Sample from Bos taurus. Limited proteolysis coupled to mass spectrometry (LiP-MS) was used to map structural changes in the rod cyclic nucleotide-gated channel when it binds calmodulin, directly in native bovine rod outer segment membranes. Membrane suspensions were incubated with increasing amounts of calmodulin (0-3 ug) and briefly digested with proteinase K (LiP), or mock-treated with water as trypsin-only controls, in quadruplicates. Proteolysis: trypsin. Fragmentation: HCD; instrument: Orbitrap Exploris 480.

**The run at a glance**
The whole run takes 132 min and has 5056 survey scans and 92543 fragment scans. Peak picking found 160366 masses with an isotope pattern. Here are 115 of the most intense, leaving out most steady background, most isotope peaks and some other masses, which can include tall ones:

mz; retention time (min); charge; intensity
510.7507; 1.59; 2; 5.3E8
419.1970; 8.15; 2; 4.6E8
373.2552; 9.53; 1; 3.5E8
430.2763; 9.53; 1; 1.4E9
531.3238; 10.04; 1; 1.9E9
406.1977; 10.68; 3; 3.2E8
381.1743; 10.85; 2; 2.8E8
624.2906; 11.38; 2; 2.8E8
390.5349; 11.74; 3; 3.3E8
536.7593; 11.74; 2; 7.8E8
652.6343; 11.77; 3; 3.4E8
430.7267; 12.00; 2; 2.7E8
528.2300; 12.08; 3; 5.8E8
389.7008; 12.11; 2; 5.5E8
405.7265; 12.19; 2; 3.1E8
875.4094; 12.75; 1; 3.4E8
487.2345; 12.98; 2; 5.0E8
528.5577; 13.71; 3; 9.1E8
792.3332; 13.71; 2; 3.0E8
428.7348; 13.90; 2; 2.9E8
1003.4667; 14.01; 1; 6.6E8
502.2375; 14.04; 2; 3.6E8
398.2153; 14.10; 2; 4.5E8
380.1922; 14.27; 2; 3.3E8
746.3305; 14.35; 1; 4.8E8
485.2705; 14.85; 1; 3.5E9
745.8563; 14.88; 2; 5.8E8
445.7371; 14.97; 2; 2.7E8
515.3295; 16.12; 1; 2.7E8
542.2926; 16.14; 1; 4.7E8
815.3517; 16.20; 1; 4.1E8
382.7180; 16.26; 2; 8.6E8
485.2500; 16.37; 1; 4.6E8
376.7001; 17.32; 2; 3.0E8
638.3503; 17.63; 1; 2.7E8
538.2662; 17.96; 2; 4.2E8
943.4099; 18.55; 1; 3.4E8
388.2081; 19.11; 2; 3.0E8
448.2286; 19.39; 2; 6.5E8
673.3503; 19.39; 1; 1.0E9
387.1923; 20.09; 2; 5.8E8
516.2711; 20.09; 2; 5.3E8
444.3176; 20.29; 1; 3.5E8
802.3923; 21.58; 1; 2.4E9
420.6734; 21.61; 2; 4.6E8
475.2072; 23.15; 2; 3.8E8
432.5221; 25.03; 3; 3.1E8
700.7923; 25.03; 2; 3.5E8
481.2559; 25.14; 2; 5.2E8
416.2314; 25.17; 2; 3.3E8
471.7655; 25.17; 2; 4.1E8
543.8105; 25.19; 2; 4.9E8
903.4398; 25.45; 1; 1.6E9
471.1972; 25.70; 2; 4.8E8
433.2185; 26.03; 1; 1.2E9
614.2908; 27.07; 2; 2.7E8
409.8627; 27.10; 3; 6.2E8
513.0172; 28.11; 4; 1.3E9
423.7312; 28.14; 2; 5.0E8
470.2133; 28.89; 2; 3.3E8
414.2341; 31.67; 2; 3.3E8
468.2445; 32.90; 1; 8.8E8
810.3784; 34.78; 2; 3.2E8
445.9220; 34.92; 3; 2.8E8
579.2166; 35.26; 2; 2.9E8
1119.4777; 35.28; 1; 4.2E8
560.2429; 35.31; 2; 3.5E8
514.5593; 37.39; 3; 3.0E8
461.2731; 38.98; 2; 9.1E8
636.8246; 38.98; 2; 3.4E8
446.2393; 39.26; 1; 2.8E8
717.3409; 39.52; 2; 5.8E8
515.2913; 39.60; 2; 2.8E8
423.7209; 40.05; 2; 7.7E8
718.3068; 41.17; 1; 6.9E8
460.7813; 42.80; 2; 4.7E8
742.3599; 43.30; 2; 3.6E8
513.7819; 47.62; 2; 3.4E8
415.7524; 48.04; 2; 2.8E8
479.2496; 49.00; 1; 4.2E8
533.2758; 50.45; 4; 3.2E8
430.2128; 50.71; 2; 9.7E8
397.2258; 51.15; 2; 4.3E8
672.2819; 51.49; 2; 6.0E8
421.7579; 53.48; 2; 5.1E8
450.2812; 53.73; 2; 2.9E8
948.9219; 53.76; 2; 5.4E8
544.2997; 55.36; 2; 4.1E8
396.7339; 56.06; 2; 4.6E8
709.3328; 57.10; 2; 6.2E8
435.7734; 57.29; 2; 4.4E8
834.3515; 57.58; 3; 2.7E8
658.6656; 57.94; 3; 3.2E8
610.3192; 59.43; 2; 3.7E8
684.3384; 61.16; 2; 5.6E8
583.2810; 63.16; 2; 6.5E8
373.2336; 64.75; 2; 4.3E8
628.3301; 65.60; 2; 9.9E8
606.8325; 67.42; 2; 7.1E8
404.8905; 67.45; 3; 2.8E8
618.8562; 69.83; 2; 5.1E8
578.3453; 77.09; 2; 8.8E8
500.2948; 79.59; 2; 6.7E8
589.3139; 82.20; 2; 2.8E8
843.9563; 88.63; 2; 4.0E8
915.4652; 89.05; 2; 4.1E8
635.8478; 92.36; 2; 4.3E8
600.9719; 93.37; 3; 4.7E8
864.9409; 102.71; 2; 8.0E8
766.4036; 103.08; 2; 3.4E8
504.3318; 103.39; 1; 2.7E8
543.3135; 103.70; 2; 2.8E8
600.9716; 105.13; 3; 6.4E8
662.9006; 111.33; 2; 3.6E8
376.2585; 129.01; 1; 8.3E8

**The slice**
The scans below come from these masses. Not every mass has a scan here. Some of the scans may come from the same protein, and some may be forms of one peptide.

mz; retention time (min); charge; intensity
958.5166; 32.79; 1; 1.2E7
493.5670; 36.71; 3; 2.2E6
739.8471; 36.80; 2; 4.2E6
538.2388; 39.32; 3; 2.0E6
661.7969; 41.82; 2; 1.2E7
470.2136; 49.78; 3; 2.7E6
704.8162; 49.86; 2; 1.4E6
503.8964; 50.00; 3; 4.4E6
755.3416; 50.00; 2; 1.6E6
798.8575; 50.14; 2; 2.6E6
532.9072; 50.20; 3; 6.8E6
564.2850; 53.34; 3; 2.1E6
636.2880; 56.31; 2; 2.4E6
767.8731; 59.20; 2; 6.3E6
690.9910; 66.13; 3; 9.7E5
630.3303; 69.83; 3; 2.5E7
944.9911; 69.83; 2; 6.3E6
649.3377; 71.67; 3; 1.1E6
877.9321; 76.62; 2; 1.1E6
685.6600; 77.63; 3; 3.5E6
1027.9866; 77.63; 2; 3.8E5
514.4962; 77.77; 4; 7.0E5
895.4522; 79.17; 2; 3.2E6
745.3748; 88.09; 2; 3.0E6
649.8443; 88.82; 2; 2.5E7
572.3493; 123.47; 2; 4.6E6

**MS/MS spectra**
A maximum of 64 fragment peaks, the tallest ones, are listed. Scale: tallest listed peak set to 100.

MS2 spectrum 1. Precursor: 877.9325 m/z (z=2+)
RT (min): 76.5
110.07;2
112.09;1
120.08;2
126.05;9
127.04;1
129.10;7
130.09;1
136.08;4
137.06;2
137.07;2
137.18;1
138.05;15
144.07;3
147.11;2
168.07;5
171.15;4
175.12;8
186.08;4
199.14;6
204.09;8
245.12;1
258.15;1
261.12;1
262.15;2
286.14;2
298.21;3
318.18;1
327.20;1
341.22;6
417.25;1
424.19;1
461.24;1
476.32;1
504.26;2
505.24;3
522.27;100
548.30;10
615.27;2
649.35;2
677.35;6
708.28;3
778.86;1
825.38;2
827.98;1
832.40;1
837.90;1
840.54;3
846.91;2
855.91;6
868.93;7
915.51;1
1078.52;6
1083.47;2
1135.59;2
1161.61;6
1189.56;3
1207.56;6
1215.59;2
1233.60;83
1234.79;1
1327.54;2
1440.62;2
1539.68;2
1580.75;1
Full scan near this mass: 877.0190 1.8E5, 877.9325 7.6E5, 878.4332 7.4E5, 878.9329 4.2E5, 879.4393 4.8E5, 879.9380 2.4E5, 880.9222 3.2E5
Suggested sequence: VVVLDEPTSGVDPYSR plus a sodium ion in place of a proton (+21.982 Da), site not determined (toss-up, 40%); or something unlisted (toss-up, 60%)
Peaks accounted for: 112.09 [Imm-R-NH3] | 136.08 [Imm-Y] | 171.15 [a2] | 175.12 [y1] | 199.14 [b2] | 245.12 [y2-NH3] | 261.12 [int PY] | 262.15 [y2] | 286.14 [int PTS] | 298.21 [b3] | 504.26 [y4-H2O] | 505.24 [y4-NH3] | 522.27 [y4] | 548.30 [b5] | 649.35 [a6] | 677.35 [b6] | 778.86 [y14++] | 868.93 [parent-H2O++] | 1078.52 [y10] | 1207.56 [y11] | 1215.59 [b12-H2O] | 1233.60 [b12] | 1327.54 [y12-NH3] | 1440.62 [y13-NH3] | 1539.68 [y14-NH3] | 1580.75 [b15]

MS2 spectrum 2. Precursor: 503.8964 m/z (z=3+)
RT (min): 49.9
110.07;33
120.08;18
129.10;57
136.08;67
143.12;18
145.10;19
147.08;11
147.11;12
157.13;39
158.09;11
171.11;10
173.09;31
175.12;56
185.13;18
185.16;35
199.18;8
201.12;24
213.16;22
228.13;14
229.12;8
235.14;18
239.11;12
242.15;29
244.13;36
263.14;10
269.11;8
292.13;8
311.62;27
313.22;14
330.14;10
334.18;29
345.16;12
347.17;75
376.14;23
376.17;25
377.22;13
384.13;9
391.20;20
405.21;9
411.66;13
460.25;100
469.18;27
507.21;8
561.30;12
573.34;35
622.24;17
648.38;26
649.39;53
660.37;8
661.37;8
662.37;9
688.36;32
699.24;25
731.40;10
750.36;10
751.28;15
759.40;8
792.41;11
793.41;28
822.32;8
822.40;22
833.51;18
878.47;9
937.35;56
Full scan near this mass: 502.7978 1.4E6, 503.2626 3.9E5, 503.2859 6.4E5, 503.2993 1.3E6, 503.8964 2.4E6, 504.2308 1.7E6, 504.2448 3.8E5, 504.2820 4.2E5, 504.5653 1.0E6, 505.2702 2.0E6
Suggested sequence: THHMDEADILGDR (likely, 80%); or THHMDEADLLGDR (long shot, 20%)
Fragments explained for the first candidate: 110.07 [Imm-H] | 143.12 [int LG-CO] | 158.09 [y1-NH3] | 171.11 [int LG] | 175.12 [y1] | 201.12 [int DI-CO] | 229.12 [int DI] | 239.11 [b2] | 269.11 [int HM] | 311.62 [b5++] | 330.14 [y3-NH3] | 347.17 [y3] | 376.14 [b6++] | 376.17 [b3] | 384.13 [int HMD] | 411.66 [b7++] | 460.25 [y4] | 469.18 [b8++] | 507.21 [b4] | 573.34 [y5] | 622.24 [b5] | 688.36 [y6] | 751.28 [b6] | 759.40 [y7] | 822.32 [b7] | 937.35 [b8]

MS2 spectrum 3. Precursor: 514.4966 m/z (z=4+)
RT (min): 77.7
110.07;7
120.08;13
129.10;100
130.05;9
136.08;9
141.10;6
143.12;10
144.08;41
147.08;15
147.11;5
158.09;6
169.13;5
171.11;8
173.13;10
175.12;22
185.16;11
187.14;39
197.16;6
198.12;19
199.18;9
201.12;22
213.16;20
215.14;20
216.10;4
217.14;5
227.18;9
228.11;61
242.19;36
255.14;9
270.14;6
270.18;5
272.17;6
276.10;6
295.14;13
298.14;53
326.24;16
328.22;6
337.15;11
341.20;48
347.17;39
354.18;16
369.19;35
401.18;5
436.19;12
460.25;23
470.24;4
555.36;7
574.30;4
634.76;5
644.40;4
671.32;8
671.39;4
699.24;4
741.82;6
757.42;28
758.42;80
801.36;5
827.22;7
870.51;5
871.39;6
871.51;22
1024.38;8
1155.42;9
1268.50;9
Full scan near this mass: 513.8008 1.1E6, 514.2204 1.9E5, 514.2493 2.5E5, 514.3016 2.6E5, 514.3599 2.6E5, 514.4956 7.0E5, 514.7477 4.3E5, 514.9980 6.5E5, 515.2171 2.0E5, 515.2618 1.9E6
Suggested sequence: TIIMSTHHMDEADILGDR (very likely, 90%)
Peaks accounted for: 110.07 [Imm-H] | 158.09 [y1-NH3] | 175.12 [y1] | 187.14 [a2] | 215.14 [b2] | 328.22 [b3] | 347.17 [y3] | 460.25 [y4] | 741.82 [b13++]

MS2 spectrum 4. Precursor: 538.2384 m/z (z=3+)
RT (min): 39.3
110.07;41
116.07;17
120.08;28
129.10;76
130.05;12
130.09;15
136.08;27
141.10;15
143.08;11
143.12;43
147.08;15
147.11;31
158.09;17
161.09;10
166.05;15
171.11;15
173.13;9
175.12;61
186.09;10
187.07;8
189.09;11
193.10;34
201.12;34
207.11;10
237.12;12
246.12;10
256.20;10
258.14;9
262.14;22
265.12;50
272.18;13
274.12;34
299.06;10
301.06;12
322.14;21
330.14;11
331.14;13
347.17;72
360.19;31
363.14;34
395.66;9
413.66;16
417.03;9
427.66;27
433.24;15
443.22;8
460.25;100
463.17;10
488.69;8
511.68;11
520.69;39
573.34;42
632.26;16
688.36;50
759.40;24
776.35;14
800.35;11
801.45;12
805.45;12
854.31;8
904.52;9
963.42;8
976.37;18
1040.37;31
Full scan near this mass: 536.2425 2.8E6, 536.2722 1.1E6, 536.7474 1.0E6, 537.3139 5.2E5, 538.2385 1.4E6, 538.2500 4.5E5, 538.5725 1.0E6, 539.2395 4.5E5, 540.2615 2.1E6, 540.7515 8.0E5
Relative to scan 3, this peptide measures about 442.26 Da lighter. Shared peaks include that scan's y1, y3 and y4. Shifted by that mass, divided by the ion's charge: scan 3's b13++ to 520.69 (b9++ here).
Suggested sequence: STHHM[+15.9949]DEADILGDR (likely, 80%); or STHHM[+15.9949]DEADLLGDR (long shot, 20%)
Fragments explained for the first candidate: 110.07 [Imm-H] | 143.12 [int LG-CO] | 158.09 [y1-NH3] | 161.09 [a2] | 171.11 [int LG] | 175.12 [y1] | 187.07 [int AD] | 189.09 [b2] | 330.14 [y3-NH3] | 347.17 [y3] | 363.14 [b6++] | 427.66 [b7++] | 443.22 [y4-NH3] | 460.25 [y4] | 511.68 [b9-H2O++] | 520.69 [b9++] | 573.34 [y5] | 688.36 [y6] | 759.40 [y7] | 854.31 [b7] | 976.37 [b9-CH4SO] | 1040.37 [b9]

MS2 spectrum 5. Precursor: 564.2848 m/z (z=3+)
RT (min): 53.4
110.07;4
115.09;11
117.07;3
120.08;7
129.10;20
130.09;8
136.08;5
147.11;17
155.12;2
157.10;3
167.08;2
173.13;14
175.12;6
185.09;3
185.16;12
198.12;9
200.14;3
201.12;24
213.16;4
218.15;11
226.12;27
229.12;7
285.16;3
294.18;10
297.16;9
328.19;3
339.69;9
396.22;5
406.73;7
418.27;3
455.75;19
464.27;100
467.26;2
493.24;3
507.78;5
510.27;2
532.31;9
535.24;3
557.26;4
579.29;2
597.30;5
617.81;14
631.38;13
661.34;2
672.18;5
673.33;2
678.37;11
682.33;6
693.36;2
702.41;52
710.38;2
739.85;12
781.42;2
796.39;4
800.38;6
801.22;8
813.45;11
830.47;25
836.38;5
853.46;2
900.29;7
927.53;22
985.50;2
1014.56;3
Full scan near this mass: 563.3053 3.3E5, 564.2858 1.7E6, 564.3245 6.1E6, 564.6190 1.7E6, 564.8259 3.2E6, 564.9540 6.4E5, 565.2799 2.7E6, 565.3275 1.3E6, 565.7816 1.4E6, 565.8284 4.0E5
Suggested sequence: VLDEPTSGVDPYSRR (very likely, 90%)
Peaks accounted for: 136.08 [Imm-Y] | 175.12 [y1] | 185.16 [a2] | 213.16 [b2] | 328.19 [b3] | 339.69 [y5++] | 617.81 [y11++] | 661.34 [y5-NH3] | 673.33 [y12-H2O++] | 678.37 [y5] | 682.33 [y12++] | 739.85 [y13++] | 796.39 [y14++]

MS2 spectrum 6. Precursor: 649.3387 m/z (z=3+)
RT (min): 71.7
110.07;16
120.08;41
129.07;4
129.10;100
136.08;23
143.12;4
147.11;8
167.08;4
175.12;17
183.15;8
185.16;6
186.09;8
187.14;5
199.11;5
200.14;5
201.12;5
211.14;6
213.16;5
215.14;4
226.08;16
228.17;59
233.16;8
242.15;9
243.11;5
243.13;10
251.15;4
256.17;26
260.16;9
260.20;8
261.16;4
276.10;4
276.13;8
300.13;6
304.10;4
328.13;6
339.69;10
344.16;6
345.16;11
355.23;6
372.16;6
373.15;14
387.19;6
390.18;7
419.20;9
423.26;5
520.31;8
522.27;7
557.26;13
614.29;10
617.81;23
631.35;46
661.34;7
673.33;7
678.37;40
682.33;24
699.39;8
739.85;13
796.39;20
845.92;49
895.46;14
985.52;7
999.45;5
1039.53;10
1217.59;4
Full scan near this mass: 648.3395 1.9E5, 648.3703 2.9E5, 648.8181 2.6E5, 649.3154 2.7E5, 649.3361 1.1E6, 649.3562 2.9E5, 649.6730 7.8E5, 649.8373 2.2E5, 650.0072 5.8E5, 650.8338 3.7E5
Compared with scan 5, the neutral mass is about 255.16 Da heavier. Recurring here: scan 5's y1, y5, y5++, y11++, y12++, y13++ and y14++.
Suggested sequence: [+57.0215]-VVVLDEPTSGVDPYSRR (likely, 80%); or something unlisted (long shot, 20%)
Peaks accounted for: 129.10 [a1] | 136.08 [Imm-Y] | 175.12 [y1] | 185.16 [int VL-CO] | 199.11 [int PT] | 213.16 [int VL] | 228.17 [a2] | 256.17 [b2] | 339.69 [y5++] | 355.23 [b3] | 557.26 [int PTSGVD] | 617.81 [y11++] | 661.34 [y5-NH3] | 673.33 [y12-H2O++] | 678.37 [y5] | 682.33 [y12++] | 739.85 [y13++] | 796.39 [y14++] | 845.92 [y15++] | 895.46 [y16++] | 1217.59 [y11-NH3]

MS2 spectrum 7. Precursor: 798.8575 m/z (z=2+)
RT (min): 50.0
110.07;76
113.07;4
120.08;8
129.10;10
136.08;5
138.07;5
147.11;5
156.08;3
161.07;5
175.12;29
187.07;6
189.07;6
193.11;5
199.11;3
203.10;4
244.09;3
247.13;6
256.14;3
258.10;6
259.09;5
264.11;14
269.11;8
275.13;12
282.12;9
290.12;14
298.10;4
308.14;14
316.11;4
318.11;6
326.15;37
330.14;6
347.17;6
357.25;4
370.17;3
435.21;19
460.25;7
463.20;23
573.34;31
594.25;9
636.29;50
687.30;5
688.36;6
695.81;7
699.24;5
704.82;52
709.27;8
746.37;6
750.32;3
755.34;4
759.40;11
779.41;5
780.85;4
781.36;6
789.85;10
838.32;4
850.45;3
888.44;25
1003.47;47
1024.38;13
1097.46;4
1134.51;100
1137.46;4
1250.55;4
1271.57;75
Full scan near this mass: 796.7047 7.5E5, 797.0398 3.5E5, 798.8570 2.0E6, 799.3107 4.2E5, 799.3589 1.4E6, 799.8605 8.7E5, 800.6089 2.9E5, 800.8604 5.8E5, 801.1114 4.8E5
Against scan 3, the neutral mass is about 458.26 Da lighter. Shared peaks include scan 3's y1, y3 and y4.
Suggested sequence: STHHMDEADILGDR (likely, 80%); or STHHMDEADLLGDR (long shot, 20%)
Fragments explained for the first candidate: 110.07 [Imm-H] | 175.12 [y1] | 187.07 [int AD] | 247.13 [int HH-CO] | 269.11 [int HM] | 275.13 [int HH] | 298.10 [int DEA-H2O] | 308.14 [b3-H2O] | 316.11 [int DEA] | 326.15 [b3] | 330.14 [y3-NH3] | 347.17 [y3] | 435.21 [a4] | 460.25 [y4] | 463.20 [b4] | 573.34 [y5] | 594.25 [b5] | 636.29 [y11++] | 688.36 [y6] | 695.81 [y12-H2O++] | 704.82 [y12++] | 709.27 [b6] | 755.34 [y13++] | 759.40 [y7] | 789.85 [parent-H2O++] | 838.32 [b7] | 888.44 [y8] | 1003.47 [y9] | 1024.38 [b9] | 1134.51 [y10] | 1137.46 [b10] | 1250.55 [b11] | 1271.57 [y11]

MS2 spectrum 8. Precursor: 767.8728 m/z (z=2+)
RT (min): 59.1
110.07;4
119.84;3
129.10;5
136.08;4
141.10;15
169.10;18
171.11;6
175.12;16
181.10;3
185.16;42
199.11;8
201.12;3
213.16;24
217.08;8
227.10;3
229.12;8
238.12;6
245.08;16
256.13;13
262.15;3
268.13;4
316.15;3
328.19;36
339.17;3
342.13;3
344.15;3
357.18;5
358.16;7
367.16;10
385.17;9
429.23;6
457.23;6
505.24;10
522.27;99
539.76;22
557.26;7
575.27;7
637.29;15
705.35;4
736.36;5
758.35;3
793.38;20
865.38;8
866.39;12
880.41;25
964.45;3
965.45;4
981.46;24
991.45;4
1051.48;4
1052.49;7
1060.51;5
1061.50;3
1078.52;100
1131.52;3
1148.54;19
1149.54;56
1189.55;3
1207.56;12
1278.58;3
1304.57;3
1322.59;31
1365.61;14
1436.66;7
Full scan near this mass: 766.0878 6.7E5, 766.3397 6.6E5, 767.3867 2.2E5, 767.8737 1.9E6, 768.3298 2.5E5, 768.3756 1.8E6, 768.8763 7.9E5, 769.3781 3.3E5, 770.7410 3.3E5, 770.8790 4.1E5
Relative to scan 5, this peptide measures about 156.10 Da lighter. Shared peaks include that scan's b2, b3 and y1. Moved by the same mass, divided by the ion's charge: scan 5's y5 to 522.27 (y4 here), y11++ to 539.76 (y10++ here).
Suggested sequence: VLDEPTSGVDPYSR (near certain, 99%)
Peaks accounted for: 136.08 [Imm-Y] | 171.11 [int PT-CO] | 175.12 [y1] | 181.10 [int PT-H2O] | 185.16 [a2] | 199.11 [int PT] | 201.12 [int LD-CO] | 213.16 [b2] | 217.08 [int DE-CO] | 227.10 [int EP] | 229.12 [int LD] | 245.08 [int DE] | 262.15 [y2] | 328.19 [b3] | 342.13 [int DEP] | 358.16 [int LDE] | 429.23 [a4] | 457.23 [b4] | 505.24 [y4-NH3] | 522.27 [y4] | 539.76 [y10++] | 557.26 [int PTSGVD] | 637.29 [y5] | 736.36 [y6] | 793.38 [y7] | 880.41 [y8] | 981.46 [y9] | 1060.51 [y10-H2O] | 1061.50 [y10-NH3] | 1078.52 [y10] | 1189.55 [y11-H2O] | 1207.56 [y11] | 1304.57 [y12-H2O] | 1322.59 [y12]

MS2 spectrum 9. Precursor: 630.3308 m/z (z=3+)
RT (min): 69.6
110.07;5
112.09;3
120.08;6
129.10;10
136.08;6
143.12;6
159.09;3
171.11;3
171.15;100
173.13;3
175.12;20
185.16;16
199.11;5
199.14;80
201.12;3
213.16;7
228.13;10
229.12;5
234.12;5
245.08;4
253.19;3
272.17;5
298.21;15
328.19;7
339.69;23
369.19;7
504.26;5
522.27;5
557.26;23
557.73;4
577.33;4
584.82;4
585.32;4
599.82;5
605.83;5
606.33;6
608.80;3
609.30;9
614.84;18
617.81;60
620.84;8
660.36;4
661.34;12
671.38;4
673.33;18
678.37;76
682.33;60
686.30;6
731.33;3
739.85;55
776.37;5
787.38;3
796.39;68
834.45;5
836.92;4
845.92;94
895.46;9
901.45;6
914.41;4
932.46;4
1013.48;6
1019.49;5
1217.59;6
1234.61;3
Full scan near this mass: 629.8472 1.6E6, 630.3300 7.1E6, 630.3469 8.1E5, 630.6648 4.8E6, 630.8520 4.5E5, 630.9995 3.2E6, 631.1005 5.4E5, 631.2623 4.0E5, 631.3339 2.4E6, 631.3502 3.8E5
Compared with scan 5, the neutral mass is about 198.14 Da heavier. Recurring here: that scan's y1, y5, y5++, y11++, y12++, y13++ and y14++.
Suggested sequence: VVVLDEPTSGVDPYSRR (near certain, 99%)
Peaks accounted for: 112.09 [Imm-R-NH3] | 136.08 [Imm-Y] | 171.11 [int PT-CO] | 171.15 [a2] | 175.12 [y1] | 185.16 [int VL-CO] | 199.11 [int PT] | 199.14 [b2] | 201.12 [int LD-CO] | 213.16 [int VL] | 229.12 [int LD] | 245.08 [int DE] | 298.21 [b3] | 328.19 [int VLD] | 339.69 [y5++] | 504.26 [int PYSR] | 557.26 [int PTSGVD] | 608.80 [y11-H2O++] | 609.30 [y11-NH3++] | 617.81 [y11++] | 660.36 [y5-H2O] | 661.34 [y5-NH3] | 673.33 [y12-H2O++] | 678.37 [y5] | 682.33 [y12++] | 731.33 [y13-NH3++] | 739.85 [y13++] | 776.37 [y6-NH3] | 787.38 [y14-H2O++] | 796.39 [y14++] | 836.92 [y15-H2O++] | 845.92 [y15++] | 895.46 [y16++] | 932.46 [y8-NH3] | 1019.49 [y9-NH3] | 1217.59 [y11-NH3] | 1234.61 [y11]

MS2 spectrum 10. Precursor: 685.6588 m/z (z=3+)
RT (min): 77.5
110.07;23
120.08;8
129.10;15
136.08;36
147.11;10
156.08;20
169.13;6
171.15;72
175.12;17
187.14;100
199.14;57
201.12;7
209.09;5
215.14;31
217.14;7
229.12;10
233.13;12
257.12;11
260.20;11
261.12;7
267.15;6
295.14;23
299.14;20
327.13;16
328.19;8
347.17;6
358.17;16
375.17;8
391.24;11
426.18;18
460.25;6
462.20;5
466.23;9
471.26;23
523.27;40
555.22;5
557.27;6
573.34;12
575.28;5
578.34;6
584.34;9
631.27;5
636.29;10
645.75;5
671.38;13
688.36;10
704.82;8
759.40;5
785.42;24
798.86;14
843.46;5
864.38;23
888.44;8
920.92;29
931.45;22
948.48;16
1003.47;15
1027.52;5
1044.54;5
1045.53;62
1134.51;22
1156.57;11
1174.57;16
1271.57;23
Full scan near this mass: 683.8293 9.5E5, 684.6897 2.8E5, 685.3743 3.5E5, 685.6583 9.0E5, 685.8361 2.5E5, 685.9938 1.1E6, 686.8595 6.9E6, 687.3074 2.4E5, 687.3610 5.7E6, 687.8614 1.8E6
The same neutral mass as scan 3, in a different charge state and at about the same time. The peaks in common include scan 3's b2, y1, y3 and y4.
Suggested sequence: TIIMSTHHMDEADILGDR (near certain, 99%)
Peaks accounted for: 110.07 [Imm-H] | 175.12 [y1] | 187.14 [a2] | 215.14 [b2] | 347.17 [y3] | 460.25 [y4] | 573.34 [y5] | 636.29 [y11++] | 688.36 [y6] | 704.82 [y12++] | 759.40 [y7] | 798.86 [y14++] | 864.38 [y15++] | 888.44 [y8] | 920.92 [y16++] | 1003.47 [y9] | 1134.51 [y10] | 1271.57 [y11]

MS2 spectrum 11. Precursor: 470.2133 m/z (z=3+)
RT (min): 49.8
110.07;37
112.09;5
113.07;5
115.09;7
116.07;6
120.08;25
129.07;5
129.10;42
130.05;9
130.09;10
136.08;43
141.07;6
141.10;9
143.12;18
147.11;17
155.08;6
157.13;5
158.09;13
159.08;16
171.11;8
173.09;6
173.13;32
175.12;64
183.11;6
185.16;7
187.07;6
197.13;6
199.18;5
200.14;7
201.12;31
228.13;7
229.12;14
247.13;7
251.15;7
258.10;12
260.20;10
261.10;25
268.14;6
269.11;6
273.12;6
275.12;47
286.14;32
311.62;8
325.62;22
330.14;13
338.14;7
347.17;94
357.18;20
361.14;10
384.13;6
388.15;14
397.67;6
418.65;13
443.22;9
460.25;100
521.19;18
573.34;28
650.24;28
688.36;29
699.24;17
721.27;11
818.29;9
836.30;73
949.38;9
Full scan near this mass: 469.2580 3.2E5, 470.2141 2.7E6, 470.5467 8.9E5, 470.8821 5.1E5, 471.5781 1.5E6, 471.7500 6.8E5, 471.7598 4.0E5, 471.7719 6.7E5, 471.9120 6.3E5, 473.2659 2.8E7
Compared with scan 10, the neutral mass is about 646.34 Da lighter. Shared peaks include scan 10's y1, y3, y4, y5 and y6.
Suggested sequence: HHMDEADILGDR (likely, 80%); or HHMDEADLLGDR (long shot, 20%)
Fragments explained for the first candidate: 110.07 [Imm-H] | 112.09 [Imm-R-NH3] | 143.12 [int LG-CO] | 158.09 [y1-NH3] | 159.08 [int AD-CO] | 171.11 [int LG] | 175.12 [y1] | 187.07 [int AD] | 201.12 [int DI-CO] | 229.12 [int DI] | 247.13 [a2] | 261.10 [b4++] | 269.11 [int HM] | 273.12 [y2-NH3] | 275.12 [b2] | 286.14 [int LGD] | 325.62 [b5++] | 330.14 [y3-NH3] | 347.17 [y3] | 361.14 [b6++] | 384.13 [int HMD] | 388.15 [b3-H2O] | 418.65 [b7++] | 443.22 [y4-NH3] | 460.25 [y4] | 521.19 [b4] | 573.34 [y5] | 650.24 [b5] | 688.36 [y6] | 721.27 [b6] | 818.29 [b7-H2O] | 836.30 [b7] | 949.38 [b8]

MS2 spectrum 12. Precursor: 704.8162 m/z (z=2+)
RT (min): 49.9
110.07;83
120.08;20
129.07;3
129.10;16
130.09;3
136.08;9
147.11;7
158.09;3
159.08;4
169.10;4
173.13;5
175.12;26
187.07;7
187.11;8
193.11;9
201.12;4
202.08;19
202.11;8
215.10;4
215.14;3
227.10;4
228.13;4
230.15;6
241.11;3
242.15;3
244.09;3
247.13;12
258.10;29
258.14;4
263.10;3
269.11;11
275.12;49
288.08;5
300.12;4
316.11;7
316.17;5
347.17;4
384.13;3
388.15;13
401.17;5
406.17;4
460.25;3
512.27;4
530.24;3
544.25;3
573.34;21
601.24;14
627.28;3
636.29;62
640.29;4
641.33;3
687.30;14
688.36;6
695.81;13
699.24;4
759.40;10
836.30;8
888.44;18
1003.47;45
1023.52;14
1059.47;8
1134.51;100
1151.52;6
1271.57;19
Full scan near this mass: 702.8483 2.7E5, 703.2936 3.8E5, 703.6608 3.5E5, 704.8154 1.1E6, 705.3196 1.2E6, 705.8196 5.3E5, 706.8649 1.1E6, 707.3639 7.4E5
Compared with scan 10, this peptide measures about 646.34 Da lighter. Recurring here: scan 10's y5, y6, y7, y8, y9, y10, y11 and y11++.
Suggested sequence: HHMDEADILGDR (likely, 80%); or HHMDEADLLGDR (long shot, 20%)
Fragments explained for the first candidate: 110.07 [Imm-H] | 158.09 [y1-NH3] | 159.08 [int AD-CO] | 175.12 [y1] | 187.07 [int AD] | 241.11 [int HM-CO] | 247.13 [a2] | 269.11 [int HM] | 275.12 [b2] | 316.11 [int DEA] | 347.17 [y3] | 384.13 [int HMD] | 388.15 [b3-H2O] | 406.17 [b3] | 460.25 [y4] | 573.34 [y5] | 627.28 [y11-H2O++] | 636.29 [y11++] | 688.36 [y6] | 695.81 [parent-H2O++] | 759.40 [y7] | 836.30 [b7] | 888.44 [y8] | 1003.47 [y9] | 1134.51 [y10] | 1271.57 [y11]

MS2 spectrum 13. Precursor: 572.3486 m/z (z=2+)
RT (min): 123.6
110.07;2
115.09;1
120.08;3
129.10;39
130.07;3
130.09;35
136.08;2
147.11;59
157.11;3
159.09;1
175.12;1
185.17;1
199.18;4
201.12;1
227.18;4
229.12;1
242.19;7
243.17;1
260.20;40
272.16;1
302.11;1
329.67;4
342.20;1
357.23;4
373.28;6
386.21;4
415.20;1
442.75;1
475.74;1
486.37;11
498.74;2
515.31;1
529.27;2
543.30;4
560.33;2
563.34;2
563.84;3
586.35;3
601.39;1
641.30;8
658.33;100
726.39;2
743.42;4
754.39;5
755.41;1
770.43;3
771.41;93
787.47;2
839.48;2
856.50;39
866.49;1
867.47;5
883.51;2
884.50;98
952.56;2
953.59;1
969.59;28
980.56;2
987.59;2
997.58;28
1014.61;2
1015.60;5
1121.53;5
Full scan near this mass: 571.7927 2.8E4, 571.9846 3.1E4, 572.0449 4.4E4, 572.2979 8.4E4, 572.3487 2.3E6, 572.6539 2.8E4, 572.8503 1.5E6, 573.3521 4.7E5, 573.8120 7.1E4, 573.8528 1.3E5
Suggested sequence: RSIWDLLLK (near certain, 99%)
Peaks accounted for: 129.10 [y1-H2O] | 130.09 [y1-NH3] | 147.11 [y1] | 159.09 [Imm-W] | 199.18 [int LL-CO] | 201.12 [int SI] | 227.18 [int LL] | 229.12 [int DL] | 242.19 [y2-H2O] | 243.17 [y2-NH3] | 260.20 [y2] | 272.16 [b4++] | 302.11 [int WD] | 329.67 [b5++] | 342.20 [int DLL] | 357.23 [b3] | 373.28 [y3] | 386.21 [b6++] | 415.20 [int IWD] | 442.75 [b7++] | 486.37 [y4] | 515.31 [a4] | 543.30 [b4] | 563.34 [parent-H2O++] | 563.84 [parent-NH3++] | 601.39 [y5] | 641.30 [b5-NH3] | 658.33 [b5] | 743.42 [a6] | 754.39 [b6-NH3] | 771.41 [b6] | 787.47 [y6] | 856.50 [a7] | 866.49 [b7-H2O] | 867.47 [b7-NH3] | 884.50 [b7] | 969.59 [a8] | 980.56 [b8-NH3] | 987.59 [y8] | 997.58 [b8]

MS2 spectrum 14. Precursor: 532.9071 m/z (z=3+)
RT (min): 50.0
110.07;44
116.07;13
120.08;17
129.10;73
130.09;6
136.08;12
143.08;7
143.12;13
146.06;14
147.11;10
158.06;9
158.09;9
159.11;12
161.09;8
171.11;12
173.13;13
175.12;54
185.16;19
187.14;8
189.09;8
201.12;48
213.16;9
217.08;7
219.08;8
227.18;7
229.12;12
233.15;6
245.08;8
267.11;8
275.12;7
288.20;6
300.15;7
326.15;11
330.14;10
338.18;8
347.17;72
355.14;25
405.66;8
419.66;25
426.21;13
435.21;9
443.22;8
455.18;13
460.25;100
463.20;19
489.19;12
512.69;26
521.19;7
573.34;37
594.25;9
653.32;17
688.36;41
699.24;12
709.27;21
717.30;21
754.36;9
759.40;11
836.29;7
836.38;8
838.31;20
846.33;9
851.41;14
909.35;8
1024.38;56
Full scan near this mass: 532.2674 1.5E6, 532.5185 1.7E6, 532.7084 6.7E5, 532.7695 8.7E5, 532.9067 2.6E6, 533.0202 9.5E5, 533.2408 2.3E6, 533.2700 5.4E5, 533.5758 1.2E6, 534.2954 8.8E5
Relative to scan 10, this peptide measures about 458.26 Da lighter. Recurring here: that scan's y1, y3, y4, y5, y6 and y7.
Suggested sequence: STHHMDEADILGDR (likely, 80%); or STHHMDEADLLGDR (long shot, 20%)
Fragments explained for the first candidate: 110.07 [Imm-H] | 143.12 [int LG-CO] | 158.09 [y1-NH3] | 161.09 [a2] | 171.11 [int LG] | 175.12 [y1] | 189.09 [b2] | 201.12 [int DI-CO] | 217.08 [int DE-CO] | 227.18 [int IL] | 229.12 [int DI] | 245.08 [int DE] | 275.12 [int HH] | 300.15 [int ADI] | 326.15 [b3] | 330.14 [y3-NH3] | 347.17 [y3] | 355.14 [b6++] | 419.66 [b7++] | 435.21 [a4] | 443.22 [y4-NH3] | 455.18 [b8++] | 460.25 [y4] | 463.20 [b4] | 512.69 [b9++] | 521.19 [int HHMD] | 573.34 [y5] | 594.25 [b5] | 688.36 [y6] | 709.27 [b6] | 759.40 [y7] | 838.31 [b7] | 909.35 [b8] | 1024.38 [b9]

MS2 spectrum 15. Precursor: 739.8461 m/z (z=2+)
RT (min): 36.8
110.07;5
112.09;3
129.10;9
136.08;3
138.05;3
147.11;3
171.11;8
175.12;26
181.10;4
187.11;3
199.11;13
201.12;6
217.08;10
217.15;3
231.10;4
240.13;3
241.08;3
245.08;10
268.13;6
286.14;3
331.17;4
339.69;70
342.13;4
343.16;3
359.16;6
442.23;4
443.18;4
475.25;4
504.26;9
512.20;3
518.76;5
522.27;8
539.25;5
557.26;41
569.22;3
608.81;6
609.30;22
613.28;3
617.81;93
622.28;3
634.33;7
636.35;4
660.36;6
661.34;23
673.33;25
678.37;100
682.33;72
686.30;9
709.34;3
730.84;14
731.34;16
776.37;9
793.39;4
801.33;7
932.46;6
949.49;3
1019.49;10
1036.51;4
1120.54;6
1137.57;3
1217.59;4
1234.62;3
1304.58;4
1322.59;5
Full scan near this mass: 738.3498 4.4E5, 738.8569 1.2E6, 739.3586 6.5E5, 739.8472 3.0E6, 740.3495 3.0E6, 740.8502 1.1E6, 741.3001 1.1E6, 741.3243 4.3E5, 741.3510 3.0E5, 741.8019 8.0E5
Relative to scan 5, this peptide measures about 212.15 Da lighter. Recurring here: scan 5's y1, y5, y11++ and y12++.
Suggested sequence: DEPTSGVDPYSRR (near certain, 99%)
Peaks accounted for: 112.09 [Imm-R-NH3] | 136.08 [Imm-Y] | 171.11 [int PT-CO] | 175.12 [y1] | 181.10 [int PT-H2O] | 199.11 [int PT] | 217.08 [a2] | 245.08 [b2] | 268.13 [int PTS-H2O] | 286.14 [int PTS] | 342.13 [b3] | 343.16 [int PTSG] | 359.16 [int SGVD] | 442.23 [int PTSGV] | 443.18 [b4] | 475.25 [y8++] | 504.26 [int PYSR] | 512.20 [b5-H2O] | 518.76 [y9++] | 557.26 [int PTSGVD] | 569.22 [b6-H2O] | 608.81 [y11-H2O++] | 609.30 [y11-NH3++] | 617.81 [y11++] | 660.36 [y5-H2O] | 661.34 [y5-NH3] | 673.33 [y12-H2O++] | 678.37 [y5] | 682.33 [y12++] | 686.30 [b7] | 730.84 [parent-H2O++] | 731.34 [parent-NH3++] | 776.37 [y6-NH3] | 793.39 [y6] | 801.33 [b8] | 932.46 [y8-NH3] | 949.49 [y8] | 1019.49 [y9-NH3] | 1036.51 [y9] | 1120.54 [y10-NH3] | 1137.57 [y10] | 1217.59 [y11-NH3] | 1234.62 [y11] | 1304.58 [b12]

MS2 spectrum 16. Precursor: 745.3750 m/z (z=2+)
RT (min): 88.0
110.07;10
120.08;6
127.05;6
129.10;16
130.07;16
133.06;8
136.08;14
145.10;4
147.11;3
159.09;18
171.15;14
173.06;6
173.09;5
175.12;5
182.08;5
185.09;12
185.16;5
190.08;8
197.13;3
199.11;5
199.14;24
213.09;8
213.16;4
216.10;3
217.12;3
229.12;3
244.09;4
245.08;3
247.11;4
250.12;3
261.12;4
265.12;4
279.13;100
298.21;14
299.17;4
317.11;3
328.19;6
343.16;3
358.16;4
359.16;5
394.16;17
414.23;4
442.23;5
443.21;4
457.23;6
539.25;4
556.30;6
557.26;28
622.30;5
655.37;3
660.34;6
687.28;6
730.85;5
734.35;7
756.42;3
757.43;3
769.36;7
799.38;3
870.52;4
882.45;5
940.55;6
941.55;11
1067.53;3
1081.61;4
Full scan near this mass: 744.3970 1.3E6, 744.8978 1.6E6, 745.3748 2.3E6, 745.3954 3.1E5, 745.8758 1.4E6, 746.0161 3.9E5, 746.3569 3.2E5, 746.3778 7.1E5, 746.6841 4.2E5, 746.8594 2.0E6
Relative to scan 9, this peptide measures about 399.24 Da lighter. The peaks in common include that scan's b2 and b3. Shifted by that mass: scan 9's y5 to 279.13 (y2 here).
Suggested sequence: VVVLDEPTSGVDPY (very likely, 85%); or something unlisted (long shot, 15%)
Peaks accounted for: 136.08 [Imm-Y] | 171.15 [a2] | 182.08 [y1] | 199.14 [b2] | 279.13 [y2] | 298.21 [b3] | 328.19 [int VLD] | 343.16 [int PTSG] | 358.16 [int LDE] | 359.16 [int SGVD] | 394.16 [y3] | 442.23 [int PTSGV] | 457.23 [int VLDE] | 557.26 [int PTSGVD] | 655.37 [b6]

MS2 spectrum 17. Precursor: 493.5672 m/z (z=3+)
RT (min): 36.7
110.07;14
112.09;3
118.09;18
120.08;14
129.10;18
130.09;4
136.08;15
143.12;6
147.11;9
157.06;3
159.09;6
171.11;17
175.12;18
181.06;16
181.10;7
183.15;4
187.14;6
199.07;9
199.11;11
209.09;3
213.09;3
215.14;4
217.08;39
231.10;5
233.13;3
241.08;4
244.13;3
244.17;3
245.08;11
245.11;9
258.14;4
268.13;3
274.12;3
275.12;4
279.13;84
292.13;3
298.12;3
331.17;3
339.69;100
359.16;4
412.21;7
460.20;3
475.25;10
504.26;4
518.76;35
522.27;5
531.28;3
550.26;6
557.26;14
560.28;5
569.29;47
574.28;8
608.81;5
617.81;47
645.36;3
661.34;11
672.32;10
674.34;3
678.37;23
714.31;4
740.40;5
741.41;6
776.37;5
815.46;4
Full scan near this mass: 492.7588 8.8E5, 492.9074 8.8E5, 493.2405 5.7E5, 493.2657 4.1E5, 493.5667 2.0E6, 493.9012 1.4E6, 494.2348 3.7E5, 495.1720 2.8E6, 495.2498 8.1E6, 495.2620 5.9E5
The same neutral mass as scan 15, in a different charge state and at about the same time. Shared peaks include scan 15's b2, y1, y5, y8++, y9++ and y11++.
Suggested sequence: DEPTSGVDPYSRR (near certain, 99%)
Peaks accounted for: 112.09 [Imm-R-NH3] | 136.08 [Imm-Y] | 171.11 [int PT-CO] | 175.12 [y1] | 181.10 [int PT-H2O] | 199.11 [int PT] | 213.09 [int DP] | 217.08 [a2] | 244.13 [int SGV] | 245.08 [b2] | 331.17 [y5-NH3++] | 339.69 [y5++] | 359.16 [int SGVD] | 412.21 [y11+++] | 475.25 [y8++] | 504.26 [int PYSR] | 518.76 [y9++] | 557.26 [int PTSGVD] | 560.28 [y10-H2O++] | 569.29 [y10++] | 608.81 [y11-H2O++] | 617.81 [y11++] | 661.34 [y5-NH3] | 678.37 [y5] | 776.37 [y6-NH3]

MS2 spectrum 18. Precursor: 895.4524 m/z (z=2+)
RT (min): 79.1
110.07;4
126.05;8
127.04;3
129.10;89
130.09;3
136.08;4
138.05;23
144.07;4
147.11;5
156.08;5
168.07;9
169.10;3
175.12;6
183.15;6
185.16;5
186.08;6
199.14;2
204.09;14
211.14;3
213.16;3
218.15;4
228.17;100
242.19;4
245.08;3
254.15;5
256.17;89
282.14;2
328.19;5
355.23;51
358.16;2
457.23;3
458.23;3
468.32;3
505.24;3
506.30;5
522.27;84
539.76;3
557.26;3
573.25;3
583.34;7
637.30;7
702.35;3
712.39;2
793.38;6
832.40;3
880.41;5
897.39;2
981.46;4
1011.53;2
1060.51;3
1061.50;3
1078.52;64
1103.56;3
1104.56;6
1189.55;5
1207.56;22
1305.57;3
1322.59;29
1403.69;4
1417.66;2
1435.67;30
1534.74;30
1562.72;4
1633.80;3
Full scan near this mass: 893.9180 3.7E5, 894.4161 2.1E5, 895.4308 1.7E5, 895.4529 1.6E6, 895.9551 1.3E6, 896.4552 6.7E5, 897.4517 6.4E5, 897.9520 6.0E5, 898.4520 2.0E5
Relative to scan 8, the neutral mass is about 255.16 Da heavier. The peaks in common include that scan's y5, y7, y8, y9, y10, y10++, y11 and y12. Moved by the same mass: that scan's b2 to 468.32 (b4 here), b3 to 583.34 (b5 here), b4 to 712.39 (b6 here).
Suggested sequence: [+57.0215]-VVVLDEPTSGVDPYSR (very likely, 85%); or something unlisted (long shot, 15%)
Peaks accounted for: 129.10 [a1] | 136.08 [Imm-Y] | 175.12 [y1] | 185.16 [int VL-CO] | 199.14 [int VV] | 213.16 [int VL] | 228.17 [a2] | 245.08 [int DE] | 256.17 [b2] | 328.19 [int VLD] | 355.23 [b3] | 358.16 [int LDE] | 457.23 [int VLDE] | 468.32 [b4] | 505.24 [y4-NH3] | 522.27 [y4] | 539.76 [y10++] | 557.26 [int PTSGVD] | 583.34 [b5] | 637.30 [y5] | 712.39 [b6] | 793.38 [y7] | 880.41 [y8] | 981.46 [y9] | 1060.51 [y10-H2O] | 1061.50 [y10-NH3] | 1078.52 [y10] | 1189.55 [y11-H2O] | 1207.56 [y11] | 1322.59 [y12] | 1417.66 [y13-H2O] | 1435.67 [y13] | 1534.74 [y14] | 1633.80 [y15]

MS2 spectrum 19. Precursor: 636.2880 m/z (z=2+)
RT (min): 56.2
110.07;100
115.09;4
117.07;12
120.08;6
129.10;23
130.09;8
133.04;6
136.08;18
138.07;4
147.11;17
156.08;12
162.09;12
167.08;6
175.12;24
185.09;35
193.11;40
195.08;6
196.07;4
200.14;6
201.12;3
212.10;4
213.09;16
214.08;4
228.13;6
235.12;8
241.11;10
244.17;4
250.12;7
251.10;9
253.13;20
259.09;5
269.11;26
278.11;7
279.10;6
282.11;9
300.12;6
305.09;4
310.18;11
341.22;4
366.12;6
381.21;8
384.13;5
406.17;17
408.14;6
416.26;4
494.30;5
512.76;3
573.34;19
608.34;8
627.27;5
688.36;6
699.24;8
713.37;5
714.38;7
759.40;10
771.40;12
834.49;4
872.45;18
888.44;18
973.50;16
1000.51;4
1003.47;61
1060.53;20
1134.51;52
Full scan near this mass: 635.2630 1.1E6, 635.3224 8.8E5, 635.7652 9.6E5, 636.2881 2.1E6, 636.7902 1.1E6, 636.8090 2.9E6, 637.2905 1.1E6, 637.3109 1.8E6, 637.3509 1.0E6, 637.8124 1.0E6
Compared with scan 10, the neutral mass is about 783.39 Da lighter. Recurring here: that scan's y1, y5, y6, y7, y8, y9 and y10.
Suggested sequence: HMDEADILGDR (likely, 80%); or HMDEADLLGDR (long shot, 20%)
Fragments explained for the first candidate: 110.07 [Imm-H] | 175.12 [y1] | 241.11 [a2] | 269.11 [b2] | 366.12 [b3-H2O] | 384.13 [b3] | 573.34 [y5] | 688.36 [y6] | 699.24 [b6] | 759.40 [y7] | 888.44 [y8] | 1003.47 [y9] | 1134.51 [y10]

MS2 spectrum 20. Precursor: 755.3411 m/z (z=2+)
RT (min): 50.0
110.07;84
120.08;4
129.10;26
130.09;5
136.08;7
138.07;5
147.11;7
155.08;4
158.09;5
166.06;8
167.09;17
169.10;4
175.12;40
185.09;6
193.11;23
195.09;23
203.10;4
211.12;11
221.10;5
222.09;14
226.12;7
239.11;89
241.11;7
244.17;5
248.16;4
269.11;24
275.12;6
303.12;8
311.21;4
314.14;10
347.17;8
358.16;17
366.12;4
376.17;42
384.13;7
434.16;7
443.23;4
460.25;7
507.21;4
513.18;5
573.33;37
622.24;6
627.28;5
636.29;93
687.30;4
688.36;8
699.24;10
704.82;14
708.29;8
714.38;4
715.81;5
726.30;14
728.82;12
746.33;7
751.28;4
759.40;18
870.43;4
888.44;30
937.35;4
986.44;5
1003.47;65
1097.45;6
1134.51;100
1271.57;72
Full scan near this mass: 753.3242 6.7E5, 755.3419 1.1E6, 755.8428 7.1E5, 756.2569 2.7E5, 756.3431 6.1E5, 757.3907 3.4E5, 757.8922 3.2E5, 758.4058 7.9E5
Against scan 10, this peptide measures about 545.29 Da lighter. The peaks in common include that scan's y6, y7, y8, y9, y10, y11, y11++ and y12++.
Suggested sequence: THHMDEADILGDR (likely, 80%); or THHMDEADLLGDR (long shot, 20%)
Fragments explained for the first candidate: 110.07 [Imm-H] | 158.09 [y1-NH3] | 175.12 [y1] | 211.12 [a2] | 221.10 [b2-H2O] | 239.11 [b2] | 241.11 [int HM-CO] | 269.11 [int HM] | 275.12 [int HH] | 347.17 [y3] | 358.16 [b3-H2O] | 376.17 [b3] | 384.13 [int HMD] | 443.23 [y4-NH3] | 460.25 [y4] | 507.21 [b4] | 513.18 [int HMDE] | 573.33 [y5] | 622.24 [b5] | 627.28 [y11-H2O++] | 636.29 [y11++] | 688.36 [y6] | 704.82 [y12++] | 746.33 [parent-H2O++] | 751.28 [b6] | 759.40 [y7] | 870.43 [y8-H2O] | 888.44 [y8] | 937.35 [b8] | 986.44 [y9-NH3] | 1003.47 [y9] | 1134.51 [y10] | 1271.57 [y11]

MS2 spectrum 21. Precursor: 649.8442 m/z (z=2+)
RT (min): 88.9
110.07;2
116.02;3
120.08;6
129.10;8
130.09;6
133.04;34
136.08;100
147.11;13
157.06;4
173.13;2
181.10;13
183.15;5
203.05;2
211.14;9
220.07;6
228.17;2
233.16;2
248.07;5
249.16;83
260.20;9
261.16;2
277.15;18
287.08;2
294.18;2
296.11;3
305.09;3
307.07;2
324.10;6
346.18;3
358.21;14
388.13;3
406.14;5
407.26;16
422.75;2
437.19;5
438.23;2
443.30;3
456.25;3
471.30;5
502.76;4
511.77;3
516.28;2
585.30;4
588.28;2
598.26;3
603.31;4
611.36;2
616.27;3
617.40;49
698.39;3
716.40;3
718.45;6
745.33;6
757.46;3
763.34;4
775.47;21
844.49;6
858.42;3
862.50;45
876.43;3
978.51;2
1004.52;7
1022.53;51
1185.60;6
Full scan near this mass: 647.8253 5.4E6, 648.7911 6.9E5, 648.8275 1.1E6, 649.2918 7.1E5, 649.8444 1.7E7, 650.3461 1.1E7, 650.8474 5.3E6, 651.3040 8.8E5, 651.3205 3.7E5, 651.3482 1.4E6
Suggested sequence: LYC[+57.0215]SGTPLFLK (near certain, 99%)
Peaks accounted for: 120.08 [Imm-F] | 129.10 [y1-H2O] | 130.09 [y1-NH3] | 133.04 [Imm-C(cam)] | 136.08 [Imm-Y] | 147.11 [y1] | 183.15 [int PL-CO] | 211.14 [int PL] | 220.07 [int C[+57.0215]S-CO] | 233.16 [int LF-CO] | 248.07 [int C[+57.0215]S] | 249.16 [a2] | 260.20 [y2] | 261.16 [int LF] | 277.15 [b2] | 287.08 [int C[+57.0215]SG-H2O] | 296.11 [int YC[+57.0215]-CO] | 305.09 [int C[+57.0215]SG] | 324.10 [int YC[+57.0215]] | 358.21 [int PLF] | 406.14 [int C[+57.0215]SGT] | 407.26 [y3] | 422.75 [y8-H2O++] | 437.19 [b3] | 471.30 [int PLFL] | 502.76 [y9-H2O++] | 511.77 [y9++] | 617.40 [y5] | 718.45 [y6] | 757.46 [y7-H2O] | 775.47 [y7] | 844.49 [y8-H2O] | 862.50 [y8] | 1004.52 [y9-H2O] | 1022.53 [y9] | 1185.60 [y10]

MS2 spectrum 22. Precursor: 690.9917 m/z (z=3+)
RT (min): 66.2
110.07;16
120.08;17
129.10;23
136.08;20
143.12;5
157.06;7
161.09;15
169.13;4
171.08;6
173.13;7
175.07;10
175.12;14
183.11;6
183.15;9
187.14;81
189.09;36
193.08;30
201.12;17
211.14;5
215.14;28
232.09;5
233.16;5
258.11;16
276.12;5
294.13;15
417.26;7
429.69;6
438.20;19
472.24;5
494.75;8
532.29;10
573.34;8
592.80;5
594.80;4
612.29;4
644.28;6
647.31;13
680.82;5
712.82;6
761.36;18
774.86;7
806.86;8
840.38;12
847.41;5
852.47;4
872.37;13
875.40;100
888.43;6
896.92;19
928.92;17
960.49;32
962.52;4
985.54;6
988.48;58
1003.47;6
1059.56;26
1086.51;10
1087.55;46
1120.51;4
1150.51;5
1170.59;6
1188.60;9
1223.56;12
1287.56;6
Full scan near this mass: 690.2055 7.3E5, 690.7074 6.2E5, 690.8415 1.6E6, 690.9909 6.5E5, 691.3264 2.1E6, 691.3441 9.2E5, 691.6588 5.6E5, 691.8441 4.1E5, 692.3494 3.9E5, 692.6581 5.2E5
Compared with scan 10, the neutral mass is about 16.00 Da heavier. Shared peaks include scan 10's b2, y1, y5, y8 and y9. Shifted by that mass, divided by the ion's charge: scan 10's y10 to 1150.51, y11 to 1287.56, y11++ to 644.28, y12++ to 712.82, y14++ to 806.86.
Suggested sequence: TIIMSTHHM[+15.9949]DEADILGDR (near certain, 99%)
Peaks accounted for: 110.07 [Imm-H] | 175.12 [y1] | 187.14 [a2] | 215.14 [b2] | 573.34 [y5] | 612.29 [y11-CH4SO++] | 644.28 [y11++] | 680.82 [y12-CH4SO++] | 712.82 [y12++] | 774.86 [y14-CH4SO++] | 806.86 [y14++] | 840.38 [y15-CH4SO++] | 872.37 [y15++] | 888.43 [y8] | 896.92 [y16-CH4SO++] | 928.92 [y16++] | 1003.47 [y9] | 1086.51 [y10-CH4SO] | 1150.51 [y10] | 1223.56 [y11-CH4SO] | 1287.56 [y11]

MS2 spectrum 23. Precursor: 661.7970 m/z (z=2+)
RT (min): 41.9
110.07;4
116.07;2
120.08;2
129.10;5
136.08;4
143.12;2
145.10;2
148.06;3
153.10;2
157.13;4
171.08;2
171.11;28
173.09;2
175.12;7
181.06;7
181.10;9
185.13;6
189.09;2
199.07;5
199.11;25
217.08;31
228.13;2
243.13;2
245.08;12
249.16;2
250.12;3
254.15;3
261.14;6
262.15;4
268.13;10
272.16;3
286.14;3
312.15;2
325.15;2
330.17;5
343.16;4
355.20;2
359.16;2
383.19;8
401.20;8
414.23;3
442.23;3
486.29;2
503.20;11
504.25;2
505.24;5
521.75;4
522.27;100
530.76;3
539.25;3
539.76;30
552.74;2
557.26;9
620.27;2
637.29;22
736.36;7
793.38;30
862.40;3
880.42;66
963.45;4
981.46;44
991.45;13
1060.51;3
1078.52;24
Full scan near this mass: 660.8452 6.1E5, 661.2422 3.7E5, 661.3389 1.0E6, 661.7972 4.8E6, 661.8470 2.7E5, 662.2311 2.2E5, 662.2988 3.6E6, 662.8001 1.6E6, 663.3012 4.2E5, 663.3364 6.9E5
Against scan 15, this peptide measures about 156.10 Da lighter. Recurring here: scan 15's b2 and y1. Shifted by that mass: that scan's y5 to 522.27 (y4 here), y6 to 637.29 (y5 here), y8 to 793.38 (y7 here), y9 to 880.42 (y8 here), y10 to 981.46 (y9 here).
Suggested sequence: DEPTSGVDPYSR (near certain, 99%)
Peaks accounted for: 136.08 [Imm-Y] | 171.08 [int TS-H2O] | 171.11 [int PT-CO] | 175.12 [y1] | 181.10 [int PT-H2O] | 189.09 [int TS] | 199.11 [int PT] | 217.08 [a2] | 245.08 [b2] | 262.15 [y2] | 268.13 [int PTS-H2O] | 286.14 [int PTS] | 312.15 [int VDP] | 343.16 [int PTSG] | 359.16 [int SGVD] | 442.23 [int PTSGV] | 504.25 [y4-H2O] | 505.24 [y4-NH3] | 522.27 [y4] | 530.76 [y10-H2O++] | 539.76 [y10++] | 557.26 [int PTSGVD] | 620.27 [y5-NH3] | 637.29 [y5] | 736.36 [y6] | 793.38 [y7] | 862.40 [y8-H2O] | 880.42 [y8] | 963.45 [y9-H2O] | 981.46 [y9] | 1060.51 [y10-H2O] | 1078.52 [y10]

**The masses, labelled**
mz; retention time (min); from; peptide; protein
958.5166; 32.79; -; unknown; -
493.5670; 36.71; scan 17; DEPTSGVDPYSRR; ABCA4
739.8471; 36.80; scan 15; DEPTSGVDPYSRR; ABCA4
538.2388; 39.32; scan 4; STHHM[+15.9949]DEADILGDR (I or L uncertain); ABCA4
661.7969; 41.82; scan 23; DEPTSGVDPYSR; ABCA4
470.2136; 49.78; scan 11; HHMDEADILGDR (I or L uncertain); ABCA4
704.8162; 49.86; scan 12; HHMDEADILGDR (I or L uncertain); ABCA4
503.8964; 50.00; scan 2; THHMDEADILGDR (I or L uncertain); ABCA4
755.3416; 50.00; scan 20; THHMDEADILGDR (I or L uncertain); ABCA4
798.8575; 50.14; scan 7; STHHMDEADILGDR (I or L uncertain); ABCA4
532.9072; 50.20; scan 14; STHHMDEADILGDR (I or L uncertain); ABCA4
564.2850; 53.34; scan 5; VLDEPTSGVDPYSRR; ABCA4
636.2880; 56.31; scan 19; HMDEADILGDR (I or L uncertain); ABCA4
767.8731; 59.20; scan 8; VLDEPTSGVDPYSR; ABCA4
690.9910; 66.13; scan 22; TIIMSTHHM[+15.9949]DEADILGDR; ABCA4
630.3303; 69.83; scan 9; VVVLDEPTSGVDPYSRR; ABCA4
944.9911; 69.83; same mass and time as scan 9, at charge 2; VVVLDEPTSGVDPYSRR; ABCA4
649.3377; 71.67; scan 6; [+57.0215]-VVVLDEPTSGVDPYSRR (uncertain); ABCA4, if the peptide is right
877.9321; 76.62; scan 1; VVVLDEPTSGVDPYSR plus a sodium ion in place of a proton (+21.982 Da), site not determined (only a guess); ABCA4, if the peptide is right
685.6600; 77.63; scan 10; TIIMSTHHMDEADILGDR; ABCA4
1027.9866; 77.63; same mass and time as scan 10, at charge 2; TIIMSTHHMDEADILGDR; ABCA4
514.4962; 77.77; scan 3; TIIMSTHHMDEADILGDR; ABCA4
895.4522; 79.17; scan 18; [+57.0215]-VVVLDEPTSGVDPYSR; ABCA4
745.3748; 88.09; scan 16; VVVLDEPTSGVDPY; ABCA4
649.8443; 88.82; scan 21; LYC[+57.0215]SGTPLFLK; ABCA4
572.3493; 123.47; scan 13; RSIWDLLLK; ABCA4

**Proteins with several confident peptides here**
- Scans 2, 3, 4, 5, 7, 8, 9, 10, 11, 12, 13, 14, 15, 16, 17, 18, 19, 20, 21, 22 and 23: 14 peptides of Retinal-specific phospholipid-transporting ATPase ABCA4 (ABCA4, F1MWM0). These scans cover residues 1082-1106, 1112-1129 and 1138-1148 of its 2281 residues. Scans 1 and 6 may belong here too.